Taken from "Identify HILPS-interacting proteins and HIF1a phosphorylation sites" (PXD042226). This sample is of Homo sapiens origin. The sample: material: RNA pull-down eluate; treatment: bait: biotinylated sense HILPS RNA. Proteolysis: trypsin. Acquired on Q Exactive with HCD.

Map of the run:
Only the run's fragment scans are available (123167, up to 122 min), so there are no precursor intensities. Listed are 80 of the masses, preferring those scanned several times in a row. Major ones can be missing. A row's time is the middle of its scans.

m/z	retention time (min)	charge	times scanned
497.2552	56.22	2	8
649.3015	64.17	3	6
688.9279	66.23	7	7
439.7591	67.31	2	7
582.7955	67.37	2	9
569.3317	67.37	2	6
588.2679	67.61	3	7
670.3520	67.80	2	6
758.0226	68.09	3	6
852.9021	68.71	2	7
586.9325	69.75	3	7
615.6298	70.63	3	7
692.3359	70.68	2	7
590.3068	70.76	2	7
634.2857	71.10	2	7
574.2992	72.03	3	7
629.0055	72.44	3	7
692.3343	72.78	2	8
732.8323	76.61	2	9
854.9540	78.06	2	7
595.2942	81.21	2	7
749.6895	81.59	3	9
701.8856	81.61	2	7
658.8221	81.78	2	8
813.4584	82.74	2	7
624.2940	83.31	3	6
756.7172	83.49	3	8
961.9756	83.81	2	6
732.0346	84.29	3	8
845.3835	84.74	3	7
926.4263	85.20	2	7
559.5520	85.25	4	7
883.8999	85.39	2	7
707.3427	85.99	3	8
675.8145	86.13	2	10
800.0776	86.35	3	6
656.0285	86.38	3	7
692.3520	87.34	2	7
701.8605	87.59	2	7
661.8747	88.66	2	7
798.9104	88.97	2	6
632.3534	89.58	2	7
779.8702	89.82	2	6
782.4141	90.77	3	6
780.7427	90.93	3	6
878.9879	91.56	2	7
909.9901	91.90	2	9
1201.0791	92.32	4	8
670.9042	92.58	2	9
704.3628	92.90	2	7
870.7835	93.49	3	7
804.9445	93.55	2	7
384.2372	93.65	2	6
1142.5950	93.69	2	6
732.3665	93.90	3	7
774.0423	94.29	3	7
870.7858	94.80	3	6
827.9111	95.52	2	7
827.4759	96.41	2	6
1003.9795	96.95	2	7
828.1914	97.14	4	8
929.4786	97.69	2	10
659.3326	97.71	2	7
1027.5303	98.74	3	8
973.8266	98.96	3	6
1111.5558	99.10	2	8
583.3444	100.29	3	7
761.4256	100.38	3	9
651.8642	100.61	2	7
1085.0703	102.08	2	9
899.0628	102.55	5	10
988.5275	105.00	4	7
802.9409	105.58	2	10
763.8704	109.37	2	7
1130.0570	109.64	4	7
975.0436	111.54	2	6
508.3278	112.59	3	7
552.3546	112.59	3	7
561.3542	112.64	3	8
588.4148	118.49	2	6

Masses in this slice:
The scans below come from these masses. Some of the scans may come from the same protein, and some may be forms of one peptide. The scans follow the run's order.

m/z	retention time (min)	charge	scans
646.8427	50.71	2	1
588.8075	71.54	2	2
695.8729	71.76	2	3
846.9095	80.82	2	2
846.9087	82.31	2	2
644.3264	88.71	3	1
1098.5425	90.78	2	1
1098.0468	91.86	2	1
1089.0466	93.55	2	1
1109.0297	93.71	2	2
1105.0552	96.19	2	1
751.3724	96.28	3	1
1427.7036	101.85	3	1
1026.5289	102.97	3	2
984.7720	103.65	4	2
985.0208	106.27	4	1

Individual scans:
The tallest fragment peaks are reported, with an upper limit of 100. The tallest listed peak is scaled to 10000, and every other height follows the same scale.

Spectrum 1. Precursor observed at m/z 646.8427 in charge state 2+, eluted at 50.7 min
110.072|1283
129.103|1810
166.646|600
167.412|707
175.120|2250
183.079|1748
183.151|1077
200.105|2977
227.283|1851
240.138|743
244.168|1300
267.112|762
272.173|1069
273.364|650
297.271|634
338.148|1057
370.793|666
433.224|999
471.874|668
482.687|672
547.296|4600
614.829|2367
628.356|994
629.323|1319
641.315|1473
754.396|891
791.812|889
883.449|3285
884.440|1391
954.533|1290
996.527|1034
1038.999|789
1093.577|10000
Top hit: AQPLELNQHSR
Est. probability: 99%
Source protein: Acetyl-CoA carboxylase 1 (ACACA, Q13085)
Matched peaks: 110.072 -> immonium H | 175.120 -> y1 | 183.079 -> b2-17 | 200.105 -> b2 | 433.224 -> y7-18^2+ | 547.296 -> y9^2+ | 641.315 -> y5 | 754.396 -> y6 | 883.449 -> y7 | 996.527 -> y8 | 1093.577 -> y9

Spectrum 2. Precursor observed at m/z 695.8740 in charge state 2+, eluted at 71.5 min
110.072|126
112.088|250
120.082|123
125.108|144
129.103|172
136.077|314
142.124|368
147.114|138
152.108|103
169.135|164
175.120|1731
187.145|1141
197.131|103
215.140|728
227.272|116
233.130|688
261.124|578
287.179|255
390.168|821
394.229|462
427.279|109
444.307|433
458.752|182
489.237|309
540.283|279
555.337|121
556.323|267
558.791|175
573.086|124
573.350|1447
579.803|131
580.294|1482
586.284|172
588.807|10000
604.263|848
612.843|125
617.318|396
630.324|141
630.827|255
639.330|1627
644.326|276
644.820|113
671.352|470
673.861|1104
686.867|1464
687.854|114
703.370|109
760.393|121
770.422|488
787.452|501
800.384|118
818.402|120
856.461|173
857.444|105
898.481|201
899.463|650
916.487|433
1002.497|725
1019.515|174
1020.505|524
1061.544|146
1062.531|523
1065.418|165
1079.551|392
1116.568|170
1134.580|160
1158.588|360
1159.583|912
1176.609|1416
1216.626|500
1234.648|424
Top hit: LTPYEVDELRR
Est. probability: 99%
Source protein: Probable ATP-dependent RNA helicase DDX17 (DDX17, Q92841)
Matched peaks: 112.088 -> immonium R-17 | 136.077 -> immonium Y | 175.120 -> y1 | 187.145 -> a2 | 197.131 -> b2-18 | 215.140 -> b2 | 233.130 -> PY-28 internal | 261.124 -> PY internal | 390.168 -> PYE internal | 394.229 -> y6^2+ | 427.279 -> y3-17 | 444.307 -> y3 | 458.752 -> y7^2+ | 489.237 -> PYEV internal | 540.283 -> y8^2+ | 555.337 -> y4-18 | 556.323 -> y4-17 | 573.350 -> y4 | 579.803 -> y9-18^2+ | 580.294 -> y9-17^2+ | 586.284 -> b5-18 | 588.807 -> y9^2+ | 604.263 -> PYEVD internal | 630.324 -> y10-18^2+ | 630.827 -> y10-17^2+ | 639.330 -> y10^2+ | 671.352 -> y5-17 | 686.867 -> parent-18^2+ | 703.370 -> b6 | 770.422 -> y6-17 | 787.452 -> y6 | 800.384 -> b7-18 | 818.402 -> b7 | 898.481 -> y7-18 | 899.463 -> y7-17 | 916.487 -> y7 | 1061.544 -> y8-18 | 1062.531 -> y8-17 | 1079.551 -> y8 | 1158.588 -> y9-18 | 1159.583 -> y9-17 | 1176.609 -> y9 | 1216.626 -> b10

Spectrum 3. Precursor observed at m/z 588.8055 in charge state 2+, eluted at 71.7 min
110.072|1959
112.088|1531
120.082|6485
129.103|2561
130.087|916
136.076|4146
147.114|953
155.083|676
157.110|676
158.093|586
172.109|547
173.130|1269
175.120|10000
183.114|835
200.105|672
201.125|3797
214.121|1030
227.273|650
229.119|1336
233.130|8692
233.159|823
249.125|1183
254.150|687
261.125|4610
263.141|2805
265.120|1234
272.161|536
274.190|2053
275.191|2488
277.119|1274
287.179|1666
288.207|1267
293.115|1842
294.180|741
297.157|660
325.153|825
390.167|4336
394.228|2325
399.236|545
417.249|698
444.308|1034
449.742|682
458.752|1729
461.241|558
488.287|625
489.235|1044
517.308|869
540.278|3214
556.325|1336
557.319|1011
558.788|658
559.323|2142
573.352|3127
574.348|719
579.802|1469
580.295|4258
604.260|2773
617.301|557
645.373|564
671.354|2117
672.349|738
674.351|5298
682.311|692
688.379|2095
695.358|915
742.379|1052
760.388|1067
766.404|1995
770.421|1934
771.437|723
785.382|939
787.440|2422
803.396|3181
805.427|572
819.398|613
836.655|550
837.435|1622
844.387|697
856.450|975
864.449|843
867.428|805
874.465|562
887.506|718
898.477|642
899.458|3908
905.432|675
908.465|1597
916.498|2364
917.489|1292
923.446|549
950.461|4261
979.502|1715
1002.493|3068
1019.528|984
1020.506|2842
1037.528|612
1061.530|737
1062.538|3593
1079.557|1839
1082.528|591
Against scan 2, the neutral mass is about 214.14 Da lighter. Shared peaks include scan 2's y3, y4, y6, y6^2+, y7, y7^2+, y8 and y8^2+. Moved by the same mass: scan 2's b6 to 489.235 (b4 here), b7 to 604.260 (b5 here), b10 to 1002.493 (b8 here).
Top hit: PYEVDELRR
Est. probability: 99%
Source protein: Probable ATP-dependent RNA helicase DDX17 (DDX17, Q92841)
Matched peaks: 112.088 -> immonium R-17 | 136.076 -> immonium Y | 157.110 -> y1-18 | 158.093 -> y1-17 | 175.120 -> y1 | 201.125 -> EV-28 internal | 229.119 -> EV internal | 233.130 -> a2 | 261.125 -> b2 | 265.120 -> YE-28 internal | 287.179 -> y4^2+ | 293.115 -> YE internal | 390.167 -> b3 | 394.228 -> y6^2+ | 399.236 -> ELR internal | 444.308 -> y3 | 449.742 -> y7-18^2+ | 458.752 -> y7^2+ | 461.241 -> a4 | 489.235 -> b4 | 540.278 -> y8^2+ | 556.325 -> y4-17 | 573.352 -> y4 | 579.802 -> parent-18^2+ | 580.295 -> parent-17^2+ | 604.260 -> b5 | 671.354 -> y5-17 | 688.379 -> y5 | 770.421 -> y6-17 | 787.440 -> y6 | 898.477 -> y7-18 | 899.458 -> y7-17 | 916.498 -> y7 | 1002.493 -> b8 | 1061.530 -> y8-18 | 1062.538 -> y8-17 | 1079.557 -> y8

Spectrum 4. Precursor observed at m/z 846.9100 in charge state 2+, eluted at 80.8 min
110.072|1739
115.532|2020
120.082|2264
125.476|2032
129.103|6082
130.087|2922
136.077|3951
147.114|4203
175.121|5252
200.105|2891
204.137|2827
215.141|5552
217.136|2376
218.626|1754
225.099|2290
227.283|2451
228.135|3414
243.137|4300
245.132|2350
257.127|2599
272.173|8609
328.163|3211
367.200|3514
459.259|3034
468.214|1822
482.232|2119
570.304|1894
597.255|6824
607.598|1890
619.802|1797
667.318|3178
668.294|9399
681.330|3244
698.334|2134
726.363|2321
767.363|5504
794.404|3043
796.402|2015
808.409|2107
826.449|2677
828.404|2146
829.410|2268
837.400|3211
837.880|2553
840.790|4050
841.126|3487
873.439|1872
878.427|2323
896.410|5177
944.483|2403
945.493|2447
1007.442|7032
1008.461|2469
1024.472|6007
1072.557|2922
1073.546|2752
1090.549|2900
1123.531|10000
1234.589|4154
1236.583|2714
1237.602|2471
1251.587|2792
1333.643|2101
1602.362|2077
Top hit: ELAQQVQQ(+0.98)VADDYGK
Est. probability: 98%
Source protein: Probable ATP-dependent RNA helicase DDX17 (DDX17, Q92841)
Matched peaks: 129.103 -> y1-18 | 130.087 -> y1-17 | 136.077 -> immonium Y | 147.114 -> y1 | 204.137 -> y2 | 215.141 -> a2 | 243.137 -> b2 | 328.163 -> AQQ internal | 367.200 -> y3 | 482.232 -> y4 | 570.304 -> b5 | 597.255 -> y5 | 668.294 -> y6 | 681.330 -> y12-18^2+ | 767.363 -> y7 | 896.410 -> y8 | 1007.442 -> y9-17 | 1024.472 -> y9 | 1123.531 -> y10 | 1234.589 -> y11-17 | 1251.587 -> y11

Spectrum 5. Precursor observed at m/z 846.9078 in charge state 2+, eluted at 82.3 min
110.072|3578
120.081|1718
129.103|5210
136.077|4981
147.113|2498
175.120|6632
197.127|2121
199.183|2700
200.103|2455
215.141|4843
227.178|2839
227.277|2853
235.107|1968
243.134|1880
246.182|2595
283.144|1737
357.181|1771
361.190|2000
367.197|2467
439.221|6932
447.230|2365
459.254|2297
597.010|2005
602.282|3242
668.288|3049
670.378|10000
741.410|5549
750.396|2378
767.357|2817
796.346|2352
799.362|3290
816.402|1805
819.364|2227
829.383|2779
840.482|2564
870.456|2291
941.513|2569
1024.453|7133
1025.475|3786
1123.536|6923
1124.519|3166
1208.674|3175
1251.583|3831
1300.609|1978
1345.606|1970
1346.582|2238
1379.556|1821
Same precursor as scan 4. A modification may sit on another residue here, which would move the fragments between the two sites. The peaks in common include scan 4's b2, y1, y3, y6, y7, y9, y10 and y11.
Top hit: ELAQQVQ(+0.98)QVADDYGK
Est. probability: 70%
Also possible: ELAQQVQQ(+0.98)VADDYGK, probability 30%
Localization is not certain.
Source protein: Probable ATP-dependent RNA helicase DDX17 (DDX17, Q92841)
Matched peaks for the first candidate: 129.103 -> y1-18 | 136.077 -> immonium Y | 147.113 -> y1 | 215.141 -> a2 | 243.134 -> b2 | 367.197 -> y3 | 668.288 -> y6 | 767.357 -> y7 | 1024.453 -> y9 | 1123.536 -> y10 | 1251.583 -> y11

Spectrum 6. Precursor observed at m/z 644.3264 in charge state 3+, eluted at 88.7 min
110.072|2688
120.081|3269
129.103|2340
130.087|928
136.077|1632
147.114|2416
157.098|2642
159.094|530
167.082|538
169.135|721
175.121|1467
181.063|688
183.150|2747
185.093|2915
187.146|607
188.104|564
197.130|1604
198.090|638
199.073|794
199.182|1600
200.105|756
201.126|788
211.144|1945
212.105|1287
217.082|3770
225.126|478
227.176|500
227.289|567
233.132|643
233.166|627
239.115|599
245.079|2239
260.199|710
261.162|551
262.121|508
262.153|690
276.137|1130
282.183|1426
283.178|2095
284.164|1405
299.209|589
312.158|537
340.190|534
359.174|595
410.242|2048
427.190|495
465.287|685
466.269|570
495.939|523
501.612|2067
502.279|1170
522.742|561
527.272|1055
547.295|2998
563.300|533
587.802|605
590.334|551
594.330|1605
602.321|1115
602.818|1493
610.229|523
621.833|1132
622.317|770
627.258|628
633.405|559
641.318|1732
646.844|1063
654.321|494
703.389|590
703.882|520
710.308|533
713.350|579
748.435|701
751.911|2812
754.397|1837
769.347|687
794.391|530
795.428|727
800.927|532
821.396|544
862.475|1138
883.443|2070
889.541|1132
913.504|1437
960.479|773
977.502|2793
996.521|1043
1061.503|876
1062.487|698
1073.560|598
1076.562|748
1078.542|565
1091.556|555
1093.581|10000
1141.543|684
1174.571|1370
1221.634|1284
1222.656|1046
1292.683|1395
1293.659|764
Relative to scan 1, this peptide measures about 638.29 Da heavier. The peaks in common include that scan's y1, y5, y6, y7, y8, y9 and y9^2+.
Top hit: DEPSPLAQPLELNQHSR
Est. probability: 99%
Source protein: Acetyl-CoA carboxylase 1 (ACACA, Q13085)
Matched peaks: 110.072 -> immonium H | 175.121 -> y1 | 200.105 -> y3^2+ | 217.082 -> a2 | 245.079 -> b2 | 262.153 -> y2 | 282.183 -> PLA internal | 312.158 -> y5-18^2+ | 340.190 -> PLE internal | 410.242 -> PLAQ internal | 466.269 -> PSPLA internal | 527.272 -> y4 | 547.295 -> y9^2+ | 594.330 -> PSPLAQ internal | 602.321 -> y10-18^2+ | 602.818 -> y10-17^2+ | 641.318 -> y5 | 646.844 -> y11^2+ | 703.389 -> y12^2+ | 751.911 -> y13^2+ | 754.397 -> y6 | 795.428 -> y14^2+ | 883.443 -> y7 | 996.521 -> y8 | 1076.562 -> y9-17 | 1093.581 -> y9 | 1221.634 -> y10 | 1292.683 -> y11

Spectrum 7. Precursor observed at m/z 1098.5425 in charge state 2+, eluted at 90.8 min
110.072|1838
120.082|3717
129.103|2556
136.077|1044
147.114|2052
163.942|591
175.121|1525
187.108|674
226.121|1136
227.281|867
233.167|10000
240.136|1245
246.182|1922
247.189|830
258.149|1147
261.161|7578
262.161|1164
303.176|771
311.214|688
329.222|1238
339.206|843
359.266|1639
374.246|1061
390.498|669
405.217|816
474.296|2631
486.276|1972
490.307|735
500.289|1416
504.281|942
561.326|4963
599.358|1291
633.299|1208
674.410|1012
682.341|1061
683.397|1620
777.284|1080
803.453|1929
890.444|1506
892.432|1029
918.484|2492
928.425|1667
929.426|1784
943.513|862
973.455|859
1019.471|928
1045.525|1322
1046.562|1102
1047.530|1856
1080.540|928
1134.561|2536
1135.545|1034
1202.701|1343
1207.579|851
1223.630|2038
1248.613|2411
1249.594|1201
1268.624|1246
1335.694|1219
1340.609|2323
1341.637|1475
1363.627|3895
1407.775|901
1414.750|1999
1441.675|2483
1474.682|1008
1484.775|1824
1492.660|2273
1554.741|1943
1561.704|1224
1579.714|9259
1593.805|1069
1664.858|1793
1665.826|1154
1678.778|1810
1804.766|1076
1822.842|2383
Top hit: FIIGSVSEDNSEDEISN(+0.98)LVK
Est. probability: 99%
Source protein: Acetyl-CoA carboxylase 1 (ACACA, Q13085)
Matched peaks: 120.082 -> immonium F | 129.103 -> y1-18 | 147.114 -> y1 | 187.108 -> SV internal | 233.167 -> a2 | 240.136 -> IGS-18 internal | 246.182 -> y2 | 258.149 -> IGS internal | 261.161 -> b2 | 359.266 -> y3 | 374.246 -> b3 | 474.296 -> y4 | 500.289 -> b5-18 | 561.326 -> y5 | 599.358 -> b6-18 | 674.410 -> y6 | 803.453 -> y7 | 918.484 -> y8 | 1047.530 -> y9 | 1134.561 -> y10 | 1248.613 -> y11 | 1363.627 -> y12 | 1474.682 -> y13-18 | 1492.660 -> y13 | 1561.704 -> y14-18 | 1579.714 -> y14 | 1678.778 -> y15 | 1822.842 -> y17

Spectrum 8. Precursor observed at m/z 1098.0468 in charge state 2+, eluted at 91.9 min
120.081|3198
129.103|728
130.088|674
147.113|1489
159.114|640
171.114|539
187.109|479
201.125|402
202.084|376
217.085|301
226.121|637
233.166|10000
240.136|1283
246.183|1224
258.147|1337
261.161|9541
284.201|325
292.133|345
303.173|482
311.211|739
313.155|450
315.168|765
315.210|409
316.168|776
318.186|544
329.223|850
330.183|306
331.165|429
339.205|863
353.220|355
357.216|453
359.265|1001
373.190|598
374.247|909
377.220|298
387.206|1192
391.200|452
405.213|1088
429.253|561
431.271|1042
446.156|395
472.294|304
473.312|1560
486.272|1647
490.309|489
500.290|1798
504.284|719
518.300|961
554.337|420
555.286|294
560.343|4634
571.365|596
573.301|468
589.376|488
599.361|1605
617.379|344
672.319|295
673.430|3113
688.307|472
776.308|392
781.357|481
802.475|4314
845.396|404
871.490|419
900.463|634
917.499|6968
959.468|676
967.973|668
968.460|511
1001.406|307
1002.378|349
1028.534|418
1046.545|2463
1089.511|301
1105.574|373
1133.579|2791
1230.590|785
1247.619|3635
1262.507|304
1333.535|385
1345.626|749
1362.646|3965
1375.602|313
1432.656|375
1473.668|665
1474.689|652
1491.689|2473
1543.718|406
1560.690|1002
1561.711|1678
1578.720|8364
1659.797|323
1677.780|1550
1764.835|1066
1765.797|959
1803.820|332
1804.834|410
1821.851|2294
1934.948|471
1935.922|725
Relative to scan 7, the neutral mass is about 0.99 Da lighter. Shared peaks include scan 7's b2, b3, y1, y2 and y3. Moved by the same mass: scan 7's y4 to 473.312, y5 to 560.343, y6 to 673.430, y7 to 802.475, y8 to 917.499.
Top hit: FIIGSVSEDNSEDEISNLVK
Est. probability: 99%
Source protein: Acetyl-CoA carboxylase 1 (ACACA, Q13085)
Matched peaks: 120.081 -> immonium F | 129.103 -> y1-18 | 130.088 -> y1-17 | 147.113 -> y1 | 159.114 -> SV-28 internal | 171.114 -> IG internal | 187.109 -> SV internal | 201.125 -> IS internal | 202.084 -> NS internal | 217.085 -> SE internal | 233.166 -> a2 | 240.136 -> IGS-18 internal | 246.183 -> y2 | 258.147 -> IGS internal | 261.161 -> b2 | 284.201 -> IIG internal | 315.168 -> ISN internal | 331.165 -> GSVS internal | 357.216 -> IGSV internal | 359.265 -> y3 | 374.247 -> b3 | 431.271 -> b4 | 446.156 -> SEDN internal | 473.312 -> y4 | 490.309 -> a5 | 500.290 -> b5-18 | 518.300 -> b5 | 560.343 -> y5 | 589.376 -> a6 | 599.361 -> b6-18 | 617.379 -> b6 | 673.430 -> y6 | 781.357 -> y14-17^2+ | 802.475 -> y7 | 900.463 -> y8-17 | 917.499 -> y8 | 959.468 -> y18-17^2+ | 967.973 -> y18^2+ | 1028.534 -> y9-18 | 1046.545 -> y9 | 1133.579 -> y10 | 1230.590 -> y11-17 | 1247.619 -> y11 | 1345.626 -> y12-17 | 1362.646 -> y12 | 1375.602 -> b13-18 | 1473.668 -> y13-18 | 1491.689 -> y13 | 1561.711 -> y14-17 | 1578.720 -> y14 | 1659.797 -> y15-18 | 1677.780 -> y15 | 1764.835 -> y16 | 1803.820 -> y17-18 | 1804.834 -> y17-17 | 1821.851 -> y17 | 1934.948 -> y18

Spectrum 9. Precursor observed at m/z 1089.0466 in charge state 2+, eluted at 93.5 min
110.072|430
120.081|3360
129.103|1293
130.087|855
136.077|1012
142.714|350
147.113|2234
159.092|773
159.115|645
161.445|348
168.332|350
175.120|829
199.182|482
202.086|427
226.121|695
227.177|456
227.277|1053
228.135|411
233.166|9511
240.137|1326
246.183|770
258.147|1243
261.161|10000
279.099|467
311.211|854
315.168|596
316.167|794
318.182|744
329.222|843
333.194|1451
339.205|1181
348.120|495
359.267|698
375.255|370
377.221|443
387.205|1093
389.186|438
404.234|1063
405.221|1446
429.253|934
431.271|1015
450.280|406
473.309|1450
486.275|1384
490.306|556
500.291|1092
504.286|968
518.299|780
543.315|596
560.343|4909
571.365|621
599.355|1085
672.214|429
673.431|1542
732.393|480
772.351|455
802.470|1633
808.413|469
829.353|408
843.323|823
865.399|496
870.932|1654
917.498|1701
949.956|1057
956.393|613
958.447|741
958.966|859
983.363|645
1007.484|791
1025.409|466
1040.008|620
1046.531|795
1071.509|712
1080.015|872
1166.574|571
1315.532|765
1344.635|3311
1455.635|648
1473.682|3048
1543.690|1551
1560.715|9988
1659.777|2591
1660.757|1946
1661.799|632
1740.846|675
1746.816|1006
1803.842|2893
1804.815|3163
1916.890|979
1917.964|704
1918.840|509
Relative to scan 8, this peptide measures about 18.00 Da lighter. Recurring here: scan 8's y2, y3, y4, y5, y6, y7, y8 and y9. Shifted by that mass: scan 8's y12 to 1344.635, y13 to 1473.682, y14 to 1560.715, y15 to 1659.777, y16 to 1746.816.
Top hit: FIIGSVSED(-18.01)NSEDEISNLVK
Est. probability: 60%
Also possible: FIIGSVSEDNS(-18.01)EDEISNLVK, probability 20%; none of these, probability 20%
Localization is not certain.
Source protein: Acetyl-CoA carboxylase 1 (ACACA, Q13085)
Matched peaks for the first candidate: 120.081 -> immonium F | 129.103 -> y1-18 | 130.087 -> y1-17 | 147.113 -> y1 | 199.182 -> II-28 internal | 227.177 -> II internal | 228.135 -> NL internal | 233.166 -> a2 | 240.137 -> IGS-18 internal | 246.183 -> y2 | 258.147 -> IGS internal | 261.161 -> b2 | 315.168 -> ISN internal | 359.267 -> y3 | 431.271 -> b4 | 473.309 -> y4 | 490.306 -> a5 | 500.291 -> b5-18 | 518.299 -> b5 | 543.315 -> y5-17 | 560.343 -> y5 | 599.355 -> b6-18 | 673.431 -> y6 | 772.351 -> y14-17^2+ | 802.470 -> y7 | 865.399 -> y16-17^2+ | 917.498 -> y8 | 949.956 -> y18-18^2+ | 958.966 -> y18^2+ | 1046.531 -> y9 | 1344.635 -> y12 | 1473.682 -> y13 | 1543.690 -> y14-17 | 1560.715 -> y14 | 1659.777 -> y15 | 1746.816 -> y16 | 1803.842 -> y17

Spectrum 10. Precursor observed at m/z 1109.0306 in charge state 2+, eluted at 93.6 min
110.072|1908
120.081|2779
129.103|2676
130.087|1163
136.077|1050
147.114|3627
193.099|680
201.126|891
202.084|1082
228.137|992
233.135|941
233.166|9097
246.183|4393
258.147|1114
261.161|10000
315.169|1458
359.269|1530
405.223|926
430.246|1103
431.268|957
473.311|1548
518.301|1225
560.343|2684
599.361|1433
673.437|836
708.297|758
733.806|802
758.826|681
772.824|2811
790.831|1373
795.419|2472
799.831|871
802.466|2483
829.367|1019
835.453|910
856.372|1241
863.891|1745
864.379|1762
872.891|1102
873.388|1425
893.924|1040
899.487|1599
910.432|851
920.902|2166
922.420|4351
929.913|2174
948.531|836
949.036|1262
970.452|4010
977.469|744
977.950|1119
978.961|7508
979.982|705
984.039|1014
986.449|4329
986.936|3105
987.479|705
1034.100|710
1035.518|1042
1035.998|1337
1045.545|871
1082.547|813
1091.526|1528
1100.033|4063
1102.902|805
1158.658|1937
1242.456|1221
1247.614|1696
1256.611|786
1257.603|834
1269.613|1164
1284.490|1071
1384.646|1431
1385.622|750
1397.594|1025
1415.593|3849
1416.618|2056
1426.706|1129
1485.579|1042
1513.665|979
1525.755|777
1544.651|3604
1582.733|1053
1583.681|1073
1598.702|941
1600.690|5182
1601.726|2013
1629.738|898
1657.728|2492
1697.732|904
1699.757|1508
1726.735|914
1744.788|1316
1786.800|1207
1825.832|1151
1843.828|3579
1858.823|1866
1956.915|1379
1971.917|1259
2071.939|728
Relative to scan 8, this peptide measures about 21.97 Da heavier. The peaks in common include that scan's b5, y1, y2, y3, y4, y5, y6 and y7. Shifted by that mass: scan 8's y11 to 1269.613, y13 to 1513.665, y14 to 1600.690, y15 to 1699.757, y16 to 1786.800.
Top hit: FIIGSVSEDNSEDEISNLVK plus a sodium ion in place of a proton (+21.982 Da), site not determined
Est. probability: 90%
Source protein: Acetyl-CoA carboxylase 1 (ACACA, Q13085)
Matched peaks: 120.081 -> immonium F | 129.103 -> y1-18 | 130.087 -> y1-17 | 147.114 -> y1 | 201.126 -> IS internal | 202.084 -> NS internal | 228.137 -> NL internal | 233.166 -> a2 | 246.183 -> y2 | 258.147 -> IGS internal | 261.161 -> b2 | 315.169 -> ISN internal | 359.269 -> y3 | 431.268 -> b4 | 473.311 -> y4 | 518.301 -> b5 | 560.343 -> y5 | 599.361 -> b6-18 | 673.437 -> y6 | 802.466 -> y7 | 922.420 -> y17^2+ | 970.452 -> y18-17^2+ | 978.961 -> y18^2+ | 1035.518 -> y19^2+ | 1100.033 -> parent-18^2+ | 1269.613 -> y11 | 1384.646 -> y12 | 1397.594 -> b13-18 | 1415.593 -> b13 | 1513.665 -> y13 | 1544.651 -> b14 | 1583.681 -> y14-17 | 1600.690 -> y14 | 1629.738 -> a15 | 1657.728 -> b15 | 1699.757 -> y15 | 1726.735 -> b16-18 | 1744.788 -> b16 | 1786.800 -> y16 | 1825.832 -> y17-18 | 1843.828 -> y17 | 1858.823 -> b17 | 1956.915 -> y18 | 1971.917 -> b18

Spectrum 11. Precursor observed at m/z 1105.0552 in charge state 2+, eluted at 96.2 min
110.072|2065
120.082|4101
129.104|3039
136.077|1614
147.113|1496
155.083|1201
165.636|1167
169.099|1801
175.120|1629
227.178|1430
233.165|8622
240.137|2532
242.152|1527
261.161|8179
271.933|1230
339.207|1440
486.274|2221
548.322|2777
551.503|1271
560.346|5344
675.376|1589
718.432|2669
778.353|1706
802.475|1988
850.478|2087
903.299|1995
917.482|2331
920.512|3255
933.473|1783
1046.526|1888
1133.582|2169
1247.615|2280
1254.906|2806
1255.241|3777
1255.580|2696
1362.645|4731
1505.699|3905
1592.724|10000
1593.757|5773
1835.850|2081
Relative to scan 8, this peptide measures about 14.02 Da heavier. Recurring here: that scan's y1, y5, y7, y8, y9, y10, y11 and y12. Shifted by that mass: scan 8's y13 to 1505.699, y14 to 1592.724, y17 to 1835.850.
Top hit: FIIGSVSE(+14.02)DNSEDEISNLVK
Est. probability: 90%
Source protein: Acetyl-CoA carboxylase 1 (ACACA, Q13085)
Matched peaks: 120.082 -> immonium F | 129.104 -> y1-18 | 147.113 -> y1 | 227.178 -> II internal | 233.165 -> a2 | 261.161 -> b2 | 560.346 -> y5 | 802.475 -> y7 | 917.482 -> y8 | 1046.526 -> y9 | 1133.582 -> y10 | 1247.615 -> y11 | 1362.645 -> y12 | 1505.699 -> y13 | 1592.724 -> y14 | 1835.850 -> y17

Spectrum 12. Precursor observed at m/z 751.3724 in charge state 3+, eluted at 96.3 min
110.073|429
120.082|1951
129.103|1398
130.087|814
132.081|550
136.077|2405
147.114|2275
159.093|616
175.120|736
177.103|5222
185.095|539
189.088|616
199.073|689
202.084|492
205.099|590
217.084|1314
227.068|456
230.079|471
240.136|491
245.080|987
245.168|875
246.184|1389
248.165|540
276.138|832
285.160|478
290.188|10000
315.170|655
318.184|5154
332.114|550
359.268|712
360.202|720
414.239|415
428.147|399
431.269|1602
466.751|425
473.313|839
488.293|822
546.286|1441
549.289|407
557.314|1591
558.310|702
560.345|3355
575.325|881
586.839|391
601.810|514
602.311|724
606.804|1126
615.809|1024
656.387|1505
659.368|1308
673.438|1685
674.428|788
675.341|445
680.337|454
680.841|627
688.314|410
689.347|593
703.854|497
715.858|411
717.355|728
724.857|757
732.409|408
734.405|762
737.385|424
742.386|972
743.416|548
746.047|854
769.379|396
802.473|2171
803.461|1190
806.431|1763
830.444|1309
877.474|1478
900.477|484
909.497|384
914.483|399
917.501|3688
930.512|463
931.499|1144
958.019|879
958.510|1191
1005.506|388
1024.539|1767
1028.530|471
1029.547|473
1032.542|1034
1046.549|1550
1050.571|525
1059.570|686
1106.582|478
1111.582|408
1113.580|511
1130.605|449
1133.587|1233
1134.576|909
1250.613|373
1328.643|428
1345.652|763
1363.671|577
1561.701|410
Compared with scan 8, this peptide measures about 57.02 Da heavier. Recurring here: that scan's y2, y3, y4, y5, y7, y8, y9 and y10. Shifted by that mass: that scan's b2 to 318.184, b3 to 431.269, b4 to 488.293, b5 to 575.325.
Top hit: (+57.02)-FIIGSVSEDNSEDEISNLVK
Est. probability: 85%
Also possible: none of these, probability 15%
Source protein: Acetyl-CoA carboxylase 1 (ACACA, Q13085)
Matched peaks: 120.082 -> immonium F | 129.103 -> y1-18 | 130.087 -> y1-17 | 147.114 -> y1 | 177.103 -> a1 | 189.088 -> SE-28 internal | 199.073 -> SE-18 internal | 202.084 -> NS internal | 205.099 -> b1 | 217.084 -> SE internal | 227.068 -> ED-18 internal | 230.079 -> DN internal | 245.080 -> ED internal | 246.184 -> y2 | 290.188 -> a2 | 315.170 -> ISN internal | 318.184 -> b2 | 332.114 -> SED internal | 359.268 -> y3 | 414.239 -> SNLV internal | 431.269 -> b3 | 473.313 -> y4 | 488.293 -> b4 | 557.314 -> b5-18 | 560.345 -> y5 | 575.325 -> b5 | 656.387 -> b6-18 | 743.416 -> b7-18 | 802.473 -> y7 | 900.477 -> y8-17 | 917.501 -> y8 | 1005.506 -> b9 | 1028.530 -> y9-18 | 1046.549 -> y9 | 1133.587 -> y10 | 1561.701 -> y14-17

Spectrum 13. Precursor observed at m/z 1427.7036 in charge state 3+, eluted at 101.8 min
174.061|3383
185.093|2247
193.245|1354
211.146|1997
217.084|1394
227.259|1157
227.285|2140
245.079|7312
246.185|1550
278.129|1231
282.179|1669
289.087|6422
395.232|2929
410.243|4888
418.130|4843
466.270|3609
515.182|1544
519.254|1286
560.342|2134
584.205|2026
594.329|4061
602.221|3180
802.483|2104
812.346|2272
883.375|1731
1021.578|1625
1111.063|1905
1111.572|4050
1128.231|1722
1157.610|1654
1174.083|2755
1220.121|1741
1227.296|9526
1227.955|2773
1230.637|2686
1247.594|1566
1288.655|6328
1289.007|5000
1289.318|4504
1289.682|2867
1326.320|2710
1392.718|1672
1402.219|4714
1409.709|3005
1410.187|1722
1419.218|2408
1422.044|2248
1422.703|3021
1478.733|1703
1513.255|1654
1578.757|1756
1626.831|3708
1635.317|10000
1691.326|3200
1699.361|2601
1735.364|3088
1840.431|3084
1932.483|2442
Top hit: (+43.01)-MDEPSPLAQPLELNQHSRFIIGSVSEDNSEDEISNLVK
Est. probability: 25%
Also possible: none of these, probability 75%
Source protein: Acetyl-CoA carboxylase 1 (ACACA, Q13085), if the peptide is right
Matched peaks: 246.185 -> y2 | 560.342 -> y5 | 802.483 -> y7 | 1174.083 -> b20^2+ | 1230.637 -> b21^2+ | 1247.594 -> y11 | 1422.044 -> parent-17^3+ | 1578.757 -> b14 | 1626.831 -> y29-17^2+ | 1635.317 -> y29^2+ | 1699.361 -> y30^2+

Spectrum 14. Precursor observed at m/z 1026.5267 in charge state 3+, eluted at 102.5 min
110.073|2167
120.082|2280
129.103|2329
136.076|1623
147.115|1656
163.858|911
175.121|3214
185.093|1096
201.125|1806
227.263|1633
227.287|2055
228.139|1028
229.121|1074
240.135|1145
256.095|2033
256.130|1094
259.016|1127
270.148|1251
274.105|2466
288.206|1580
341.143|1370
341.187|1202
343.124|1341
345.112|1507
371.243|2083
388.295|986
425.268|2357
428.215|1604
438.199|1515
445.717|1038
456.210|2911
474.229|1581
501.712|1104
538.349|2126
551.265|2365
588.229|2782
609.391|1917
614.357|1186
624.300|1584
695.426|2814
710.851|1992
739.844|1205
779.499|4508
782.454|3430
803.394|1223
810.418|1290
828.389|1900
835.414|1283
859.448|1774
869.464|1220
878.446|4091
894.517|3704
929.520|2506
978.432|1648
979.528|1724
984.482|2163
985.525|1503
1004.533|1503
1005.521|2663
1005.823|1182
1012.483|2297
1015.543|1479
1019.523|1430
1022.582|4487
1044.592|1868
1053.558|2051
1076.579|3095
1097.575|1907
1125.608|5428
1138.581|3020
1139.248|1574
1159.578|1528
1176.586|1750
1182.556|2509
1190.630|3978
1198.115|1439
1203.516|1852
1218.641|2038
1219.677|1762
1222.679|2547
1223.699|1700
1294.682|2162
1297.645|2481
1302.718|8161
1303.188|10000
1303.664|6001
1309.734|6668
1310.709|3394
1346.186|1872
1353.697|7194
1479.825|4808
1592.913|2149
Top hit: EGSLSPASVGSD(-18.01)TLSDLGISSLQDGLALHIR
Est. probability: 30%
Also possible: EGSLSPASVGSDTLSD(-18.01)LGISSLQDGLALHIR, probability 30%; EGSLSPASVGSDT(-18.01)LSDLGISSLQDGLALHIR, probability 15%; EGSLSPASVGSDTLS(-18.01)DLGISSLQDGLALHIR, probability 10%; none of these, probability 15%
Localization is not certain.
Source protein: Acetyl-CoA carboxylase 1 (ACACA, Q13085)
Matched peaks for the first candidate: 110.073 -> immonium H | 175.121 -> y1 | 256.095 -> b3-18 | 256.130 -> SPA internal | 274.105 -> b3 | 288.206 -> y2 | 425.268 -> y3 | 456.210 -> b5-18 | 474.229 -> b5 | 538.349 -> y4 | 609.391 -> y5 | 624.300 -> b7-18 | 779.499 -> y7 | 810.418 -> b9-18 | 894.517 -> y8 | 1022.582 -> y9 | 1053.558 -> y20^2+ | 1125.608 -> y22^2+ | 1218.641 -> y24^2+ | 1222.679 -> y11 | 1302.718 -> y26^2+ | 1309.734 -> y12 | 1346.186 -> y27^2+ | 1479.825 -> y14 | 1592.913 -> y15

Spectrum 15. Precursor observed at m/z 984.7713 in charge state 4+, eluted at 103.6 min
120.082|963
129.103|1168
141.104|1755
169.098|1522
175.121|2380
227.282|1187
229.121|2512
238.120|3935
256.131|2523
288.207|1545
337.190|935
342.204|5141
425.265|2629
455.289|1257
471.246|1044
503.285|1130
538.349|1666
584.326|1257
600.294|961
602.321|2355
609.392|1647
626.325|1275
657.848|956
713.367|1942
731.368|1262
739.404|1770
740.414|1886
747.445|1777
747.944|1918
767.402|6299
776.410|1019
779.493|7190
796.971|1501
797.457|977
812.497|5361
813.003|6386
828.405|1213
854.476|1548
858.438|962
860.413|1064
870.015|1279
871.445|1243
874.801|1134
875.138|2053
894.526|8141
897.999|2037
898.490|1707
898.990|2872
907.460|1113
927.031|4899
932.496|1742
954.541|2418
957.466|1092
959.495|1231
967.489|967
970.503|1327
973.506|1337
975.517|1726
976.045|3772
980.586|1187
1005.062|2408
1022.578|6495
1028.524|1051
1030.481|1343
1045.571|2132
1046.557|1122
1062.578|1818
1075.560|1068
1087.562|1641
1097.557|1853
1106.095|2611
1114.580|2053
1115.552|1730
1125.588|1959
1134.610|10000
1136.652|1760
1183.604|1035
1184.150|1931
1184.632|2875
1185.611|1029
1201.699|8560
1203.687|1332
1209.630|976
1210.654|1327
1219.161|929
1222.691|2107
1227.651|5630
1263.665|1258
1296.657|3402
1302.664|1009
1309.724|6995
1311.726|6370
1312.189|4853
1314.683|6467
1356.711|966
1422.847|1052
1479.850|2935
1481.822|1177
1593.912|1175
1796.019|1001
Top hit: LDLLEEKEGSLSPASVGSDTLSDLGISSLQDGLALHIR
Est. probability: 99%
Source protein: Acetyl-CoA carboxylase 1 (ACACA, Q13085)
Matched peaks: 141.104 -> PA-28 internal | 169.098 -> PA internal | 175.121 -> y1 | 229.121 -> b2 | 238.120 -> SPA-18 internal | 256.131 -> SPA internal | 288.207 -> y2 | 342.204 -> b3 | 425.265 -> y3 | 455.289 -> b4 | 471.246 -> DLLE internal | 503.285 -> y9-17^2+ | 538.349 -> y4 | 584.326 -> b5 | 609.392 -> y5 | 657.848 -> b12^2+ | 713.367 -> b6 | 740.414 -> y14^2+ | 776.410 -> b15-18^2+ | 779.493 -> y7 | 796.971 -> y15^2+ | 854.476 -> y16^2+ | 874.801 -> y26^3+ | 875.138 -> y26^3+ isotope | 894.526 -> y8 | 897.999 -> y17^2+ | 954.541 -> y18^2+ | 970.503 -> b8 | 1005.062 -> y19^2+ | 1022.578 -> y9 | 1062.578 -> y20^2+ | 1097.557 -> b10-17 | 1106.095 -> y21^2+ | 1114.580 -> b10 | 1125.588 -> y22-18^2+ | 1134.610 -> y22^2+ | 1184.150 -> y23^2+ | 1209.630 -> b11-18 | 1219.161 -> y24-17^2+ | 1222.691 -> y11 | 1227.651 -> b11 | 1296.657 -> b12-18 | 1302.664 -> y26-18^2+ | 1309.724 -> y12 | 1314.683 -> b12 | 1479.850 -> y14

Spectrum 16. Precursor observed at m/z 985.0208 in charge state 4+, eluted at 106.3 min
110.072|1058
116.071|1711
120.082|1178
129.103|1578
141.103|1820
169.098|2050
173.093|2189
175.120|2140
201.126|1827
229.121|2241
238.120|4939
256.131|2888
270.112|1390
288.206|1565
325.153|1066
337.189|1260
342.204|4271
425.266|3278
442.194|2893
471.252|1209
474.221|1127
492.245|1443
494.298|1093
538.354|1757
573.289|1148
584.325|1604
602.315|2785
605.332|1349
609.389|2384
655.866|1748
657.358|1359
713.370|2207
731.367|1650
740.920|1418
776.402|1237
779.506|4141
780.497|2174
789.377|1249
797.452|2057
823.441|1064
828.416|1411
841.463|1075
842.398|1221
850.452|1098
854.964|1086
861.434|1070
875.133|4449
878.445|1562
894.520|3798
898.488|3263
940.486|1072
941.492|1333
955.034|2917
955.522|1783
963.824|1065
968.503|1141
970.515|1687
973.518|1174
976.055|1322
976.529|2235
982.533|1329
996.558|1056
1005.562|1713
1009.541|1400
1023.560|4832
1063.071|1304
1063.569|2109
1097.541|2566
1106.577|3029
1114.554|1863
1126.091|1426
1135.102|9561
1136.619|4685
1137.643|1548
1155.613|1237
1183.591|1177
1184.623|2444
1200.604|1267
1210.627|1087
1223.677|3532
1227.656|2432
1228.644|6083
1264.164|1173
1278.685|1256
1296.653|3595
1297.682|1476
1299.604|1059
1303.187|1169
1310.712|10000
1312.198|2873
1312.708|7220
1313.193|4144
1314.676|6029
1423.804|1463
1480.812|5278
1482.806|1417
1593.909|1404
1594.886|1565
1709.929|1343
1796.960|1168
Against scan 15, this peptide measures about 1.00 Da heavier. Shared peaks include that scan's b12, y1, y2, y3, y4, y5, y7 and y8. Shifted by that mass, divided by the ion's charge: that scan's y9 to 1023.560, y11 to 1223.677, y12 to 1310.712, y14^2+ to 740.920, y15^2+ to 797.452.
Top hit: LDLLEEKEGSLSPASVGSDTLSDLGISSLQ(+0.98)DGLALHIR
Est. probability: 99%
Source protein: Acetyl-CoA carboxylase 1 (ACACA, Q13085)
Matched peaks: 110.072 -> immonium H | 141.103 -> PA-28 internal | 169.098 -> PA internal | 175.120 -> y1 | 201.126 -> a2 | 229.121 -> b2 | 238.120 -> SPA-18 internal | 256.131 -> SPA internal | 288.206 -> y2 | 342.204 -> b3 | 425.266 -> y3 | 471.252 -> DLLE internal | 538.354 -> y4 | 584.325 -> b5 | 605.332 -> b11-18^2+ | 609.389 -> y5 | 655.866 -> y12^2+ | 713.370 -> b6 | 740.920 -> y14^2+ | 776.402 -> b15-18^2+ | 779.506 -> y7 | 797.452 -> y15^2+ | 823.441 -> b7-18 | 841.463 -> b7 | 854.964 -> y16^2+ | 875.133 -> y26^3+ | 894.520 -> y8 | 898.488 -> y17^2+ | 955.034 -> y18^2+ | 970.515 -> b8 | 996.558 -> y19-18^2+ | 1005.562 -> y19^2+ | 1009.541 -> b9-18 | 1023.560 -> y9 | 1063.071 -> y20^2+ | 1063.569 -> y20^2+ isotope | 1097.541 -> b10-17 | 1106.577 -> y21^2+ | 1114.554 -> b10 | 1126.091 -> y22-18^2+ | 1135.102 -> y22^2+ | 1184.623 -> y23^2+ | 1210.627 -> b11-17 | 1223.677 -> y11 | 1227.656 -> b11 | 1296.653 -> b12-18 | 1297.682 -> b12-17 | 1303.187 -> y26-18^2+ | 1310.712 -> y12 | 1312.198 -> y26^2+ | 1312.708 -> y26^2+ isotope | 1314.676 -> b12 | 1423.804 -> y13 | 1480.812 -> y14 | 1482.806 -> b14 | 1593.909 -> y15

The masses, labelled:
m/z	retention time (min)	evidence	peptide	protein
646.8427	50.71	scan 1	AQPLELNQHSR	ACACA
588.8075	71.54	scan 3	PYEVDELRR	DDX17
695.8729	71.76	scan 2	LTPYEVDELRR	DDX17
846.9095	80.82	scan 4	ELAQQVQQ(+0.98)VADDYGK	DDX17
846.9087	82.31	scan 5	ELAQQVQ(+0.98)QVADDYGK (site uncertain)	DDX17
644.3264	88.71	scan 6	DEPSPLAQPLELNQHSR	ACACA
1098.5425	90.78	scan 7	FIIGSVSEDNSEDEISN(+0.98)LVK	ACACA
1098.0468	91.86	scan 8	FIIGSVSEDNSEDEISNLVK	ACACA
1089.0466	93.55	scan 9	FIIGSVSED(-18.01)NSEDEISNLVK (site uncertain)	ACACA
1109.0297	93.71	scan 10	FIIGSVSEDNSEDEISNLVK + a sodium ion in place of a proton (+21.982 Da) (site open)	ACACA
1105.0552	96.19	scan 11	FIIGSVSE(+14.02)DNSEDEISNLVK	ACACA
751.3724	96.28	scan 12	(+57.02)-FIIGSVSEDNSEDEISNLVK	ACACA
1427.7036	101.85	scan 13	(+43.01)-MDEPSPLAQPLELNQHSRFIIGSVSEDNSEDEISNLVK (only a guess)	ACACA, if the peptide is right
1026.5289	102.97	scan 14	EGSLSPASVGSD(-18.01)TLSDLGISSLQDGLALHIR (site uncertain)	ACACA
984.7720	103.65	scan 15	LDLLEEKEGSLSPASVGSDTLSDLGISSLQDGLALHIR	ACACA
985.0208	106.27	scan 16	LDLLEEKEGSLSPASVGSDTLSDLGISSLQ(+0.98)DGLALHIR	ACACA

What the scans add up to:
- Scans 1, 6, 7, 8, 9, 10, 11, 12, 14, 15 and 16: 5 peptides of Acetyl-CoA carboxylase 1 (ACACA, Q13085). These scans cover residues 2-76 of its 2346 residues. Scan 13 may belong here too.
- Scans 2, 3, 4 and 5: 3 peptides of Probable ATP-dependent RNA helicase DDX17 (DDX17, Q92841). These scans cover residues 144-154 and 255-269 of its 729 residues.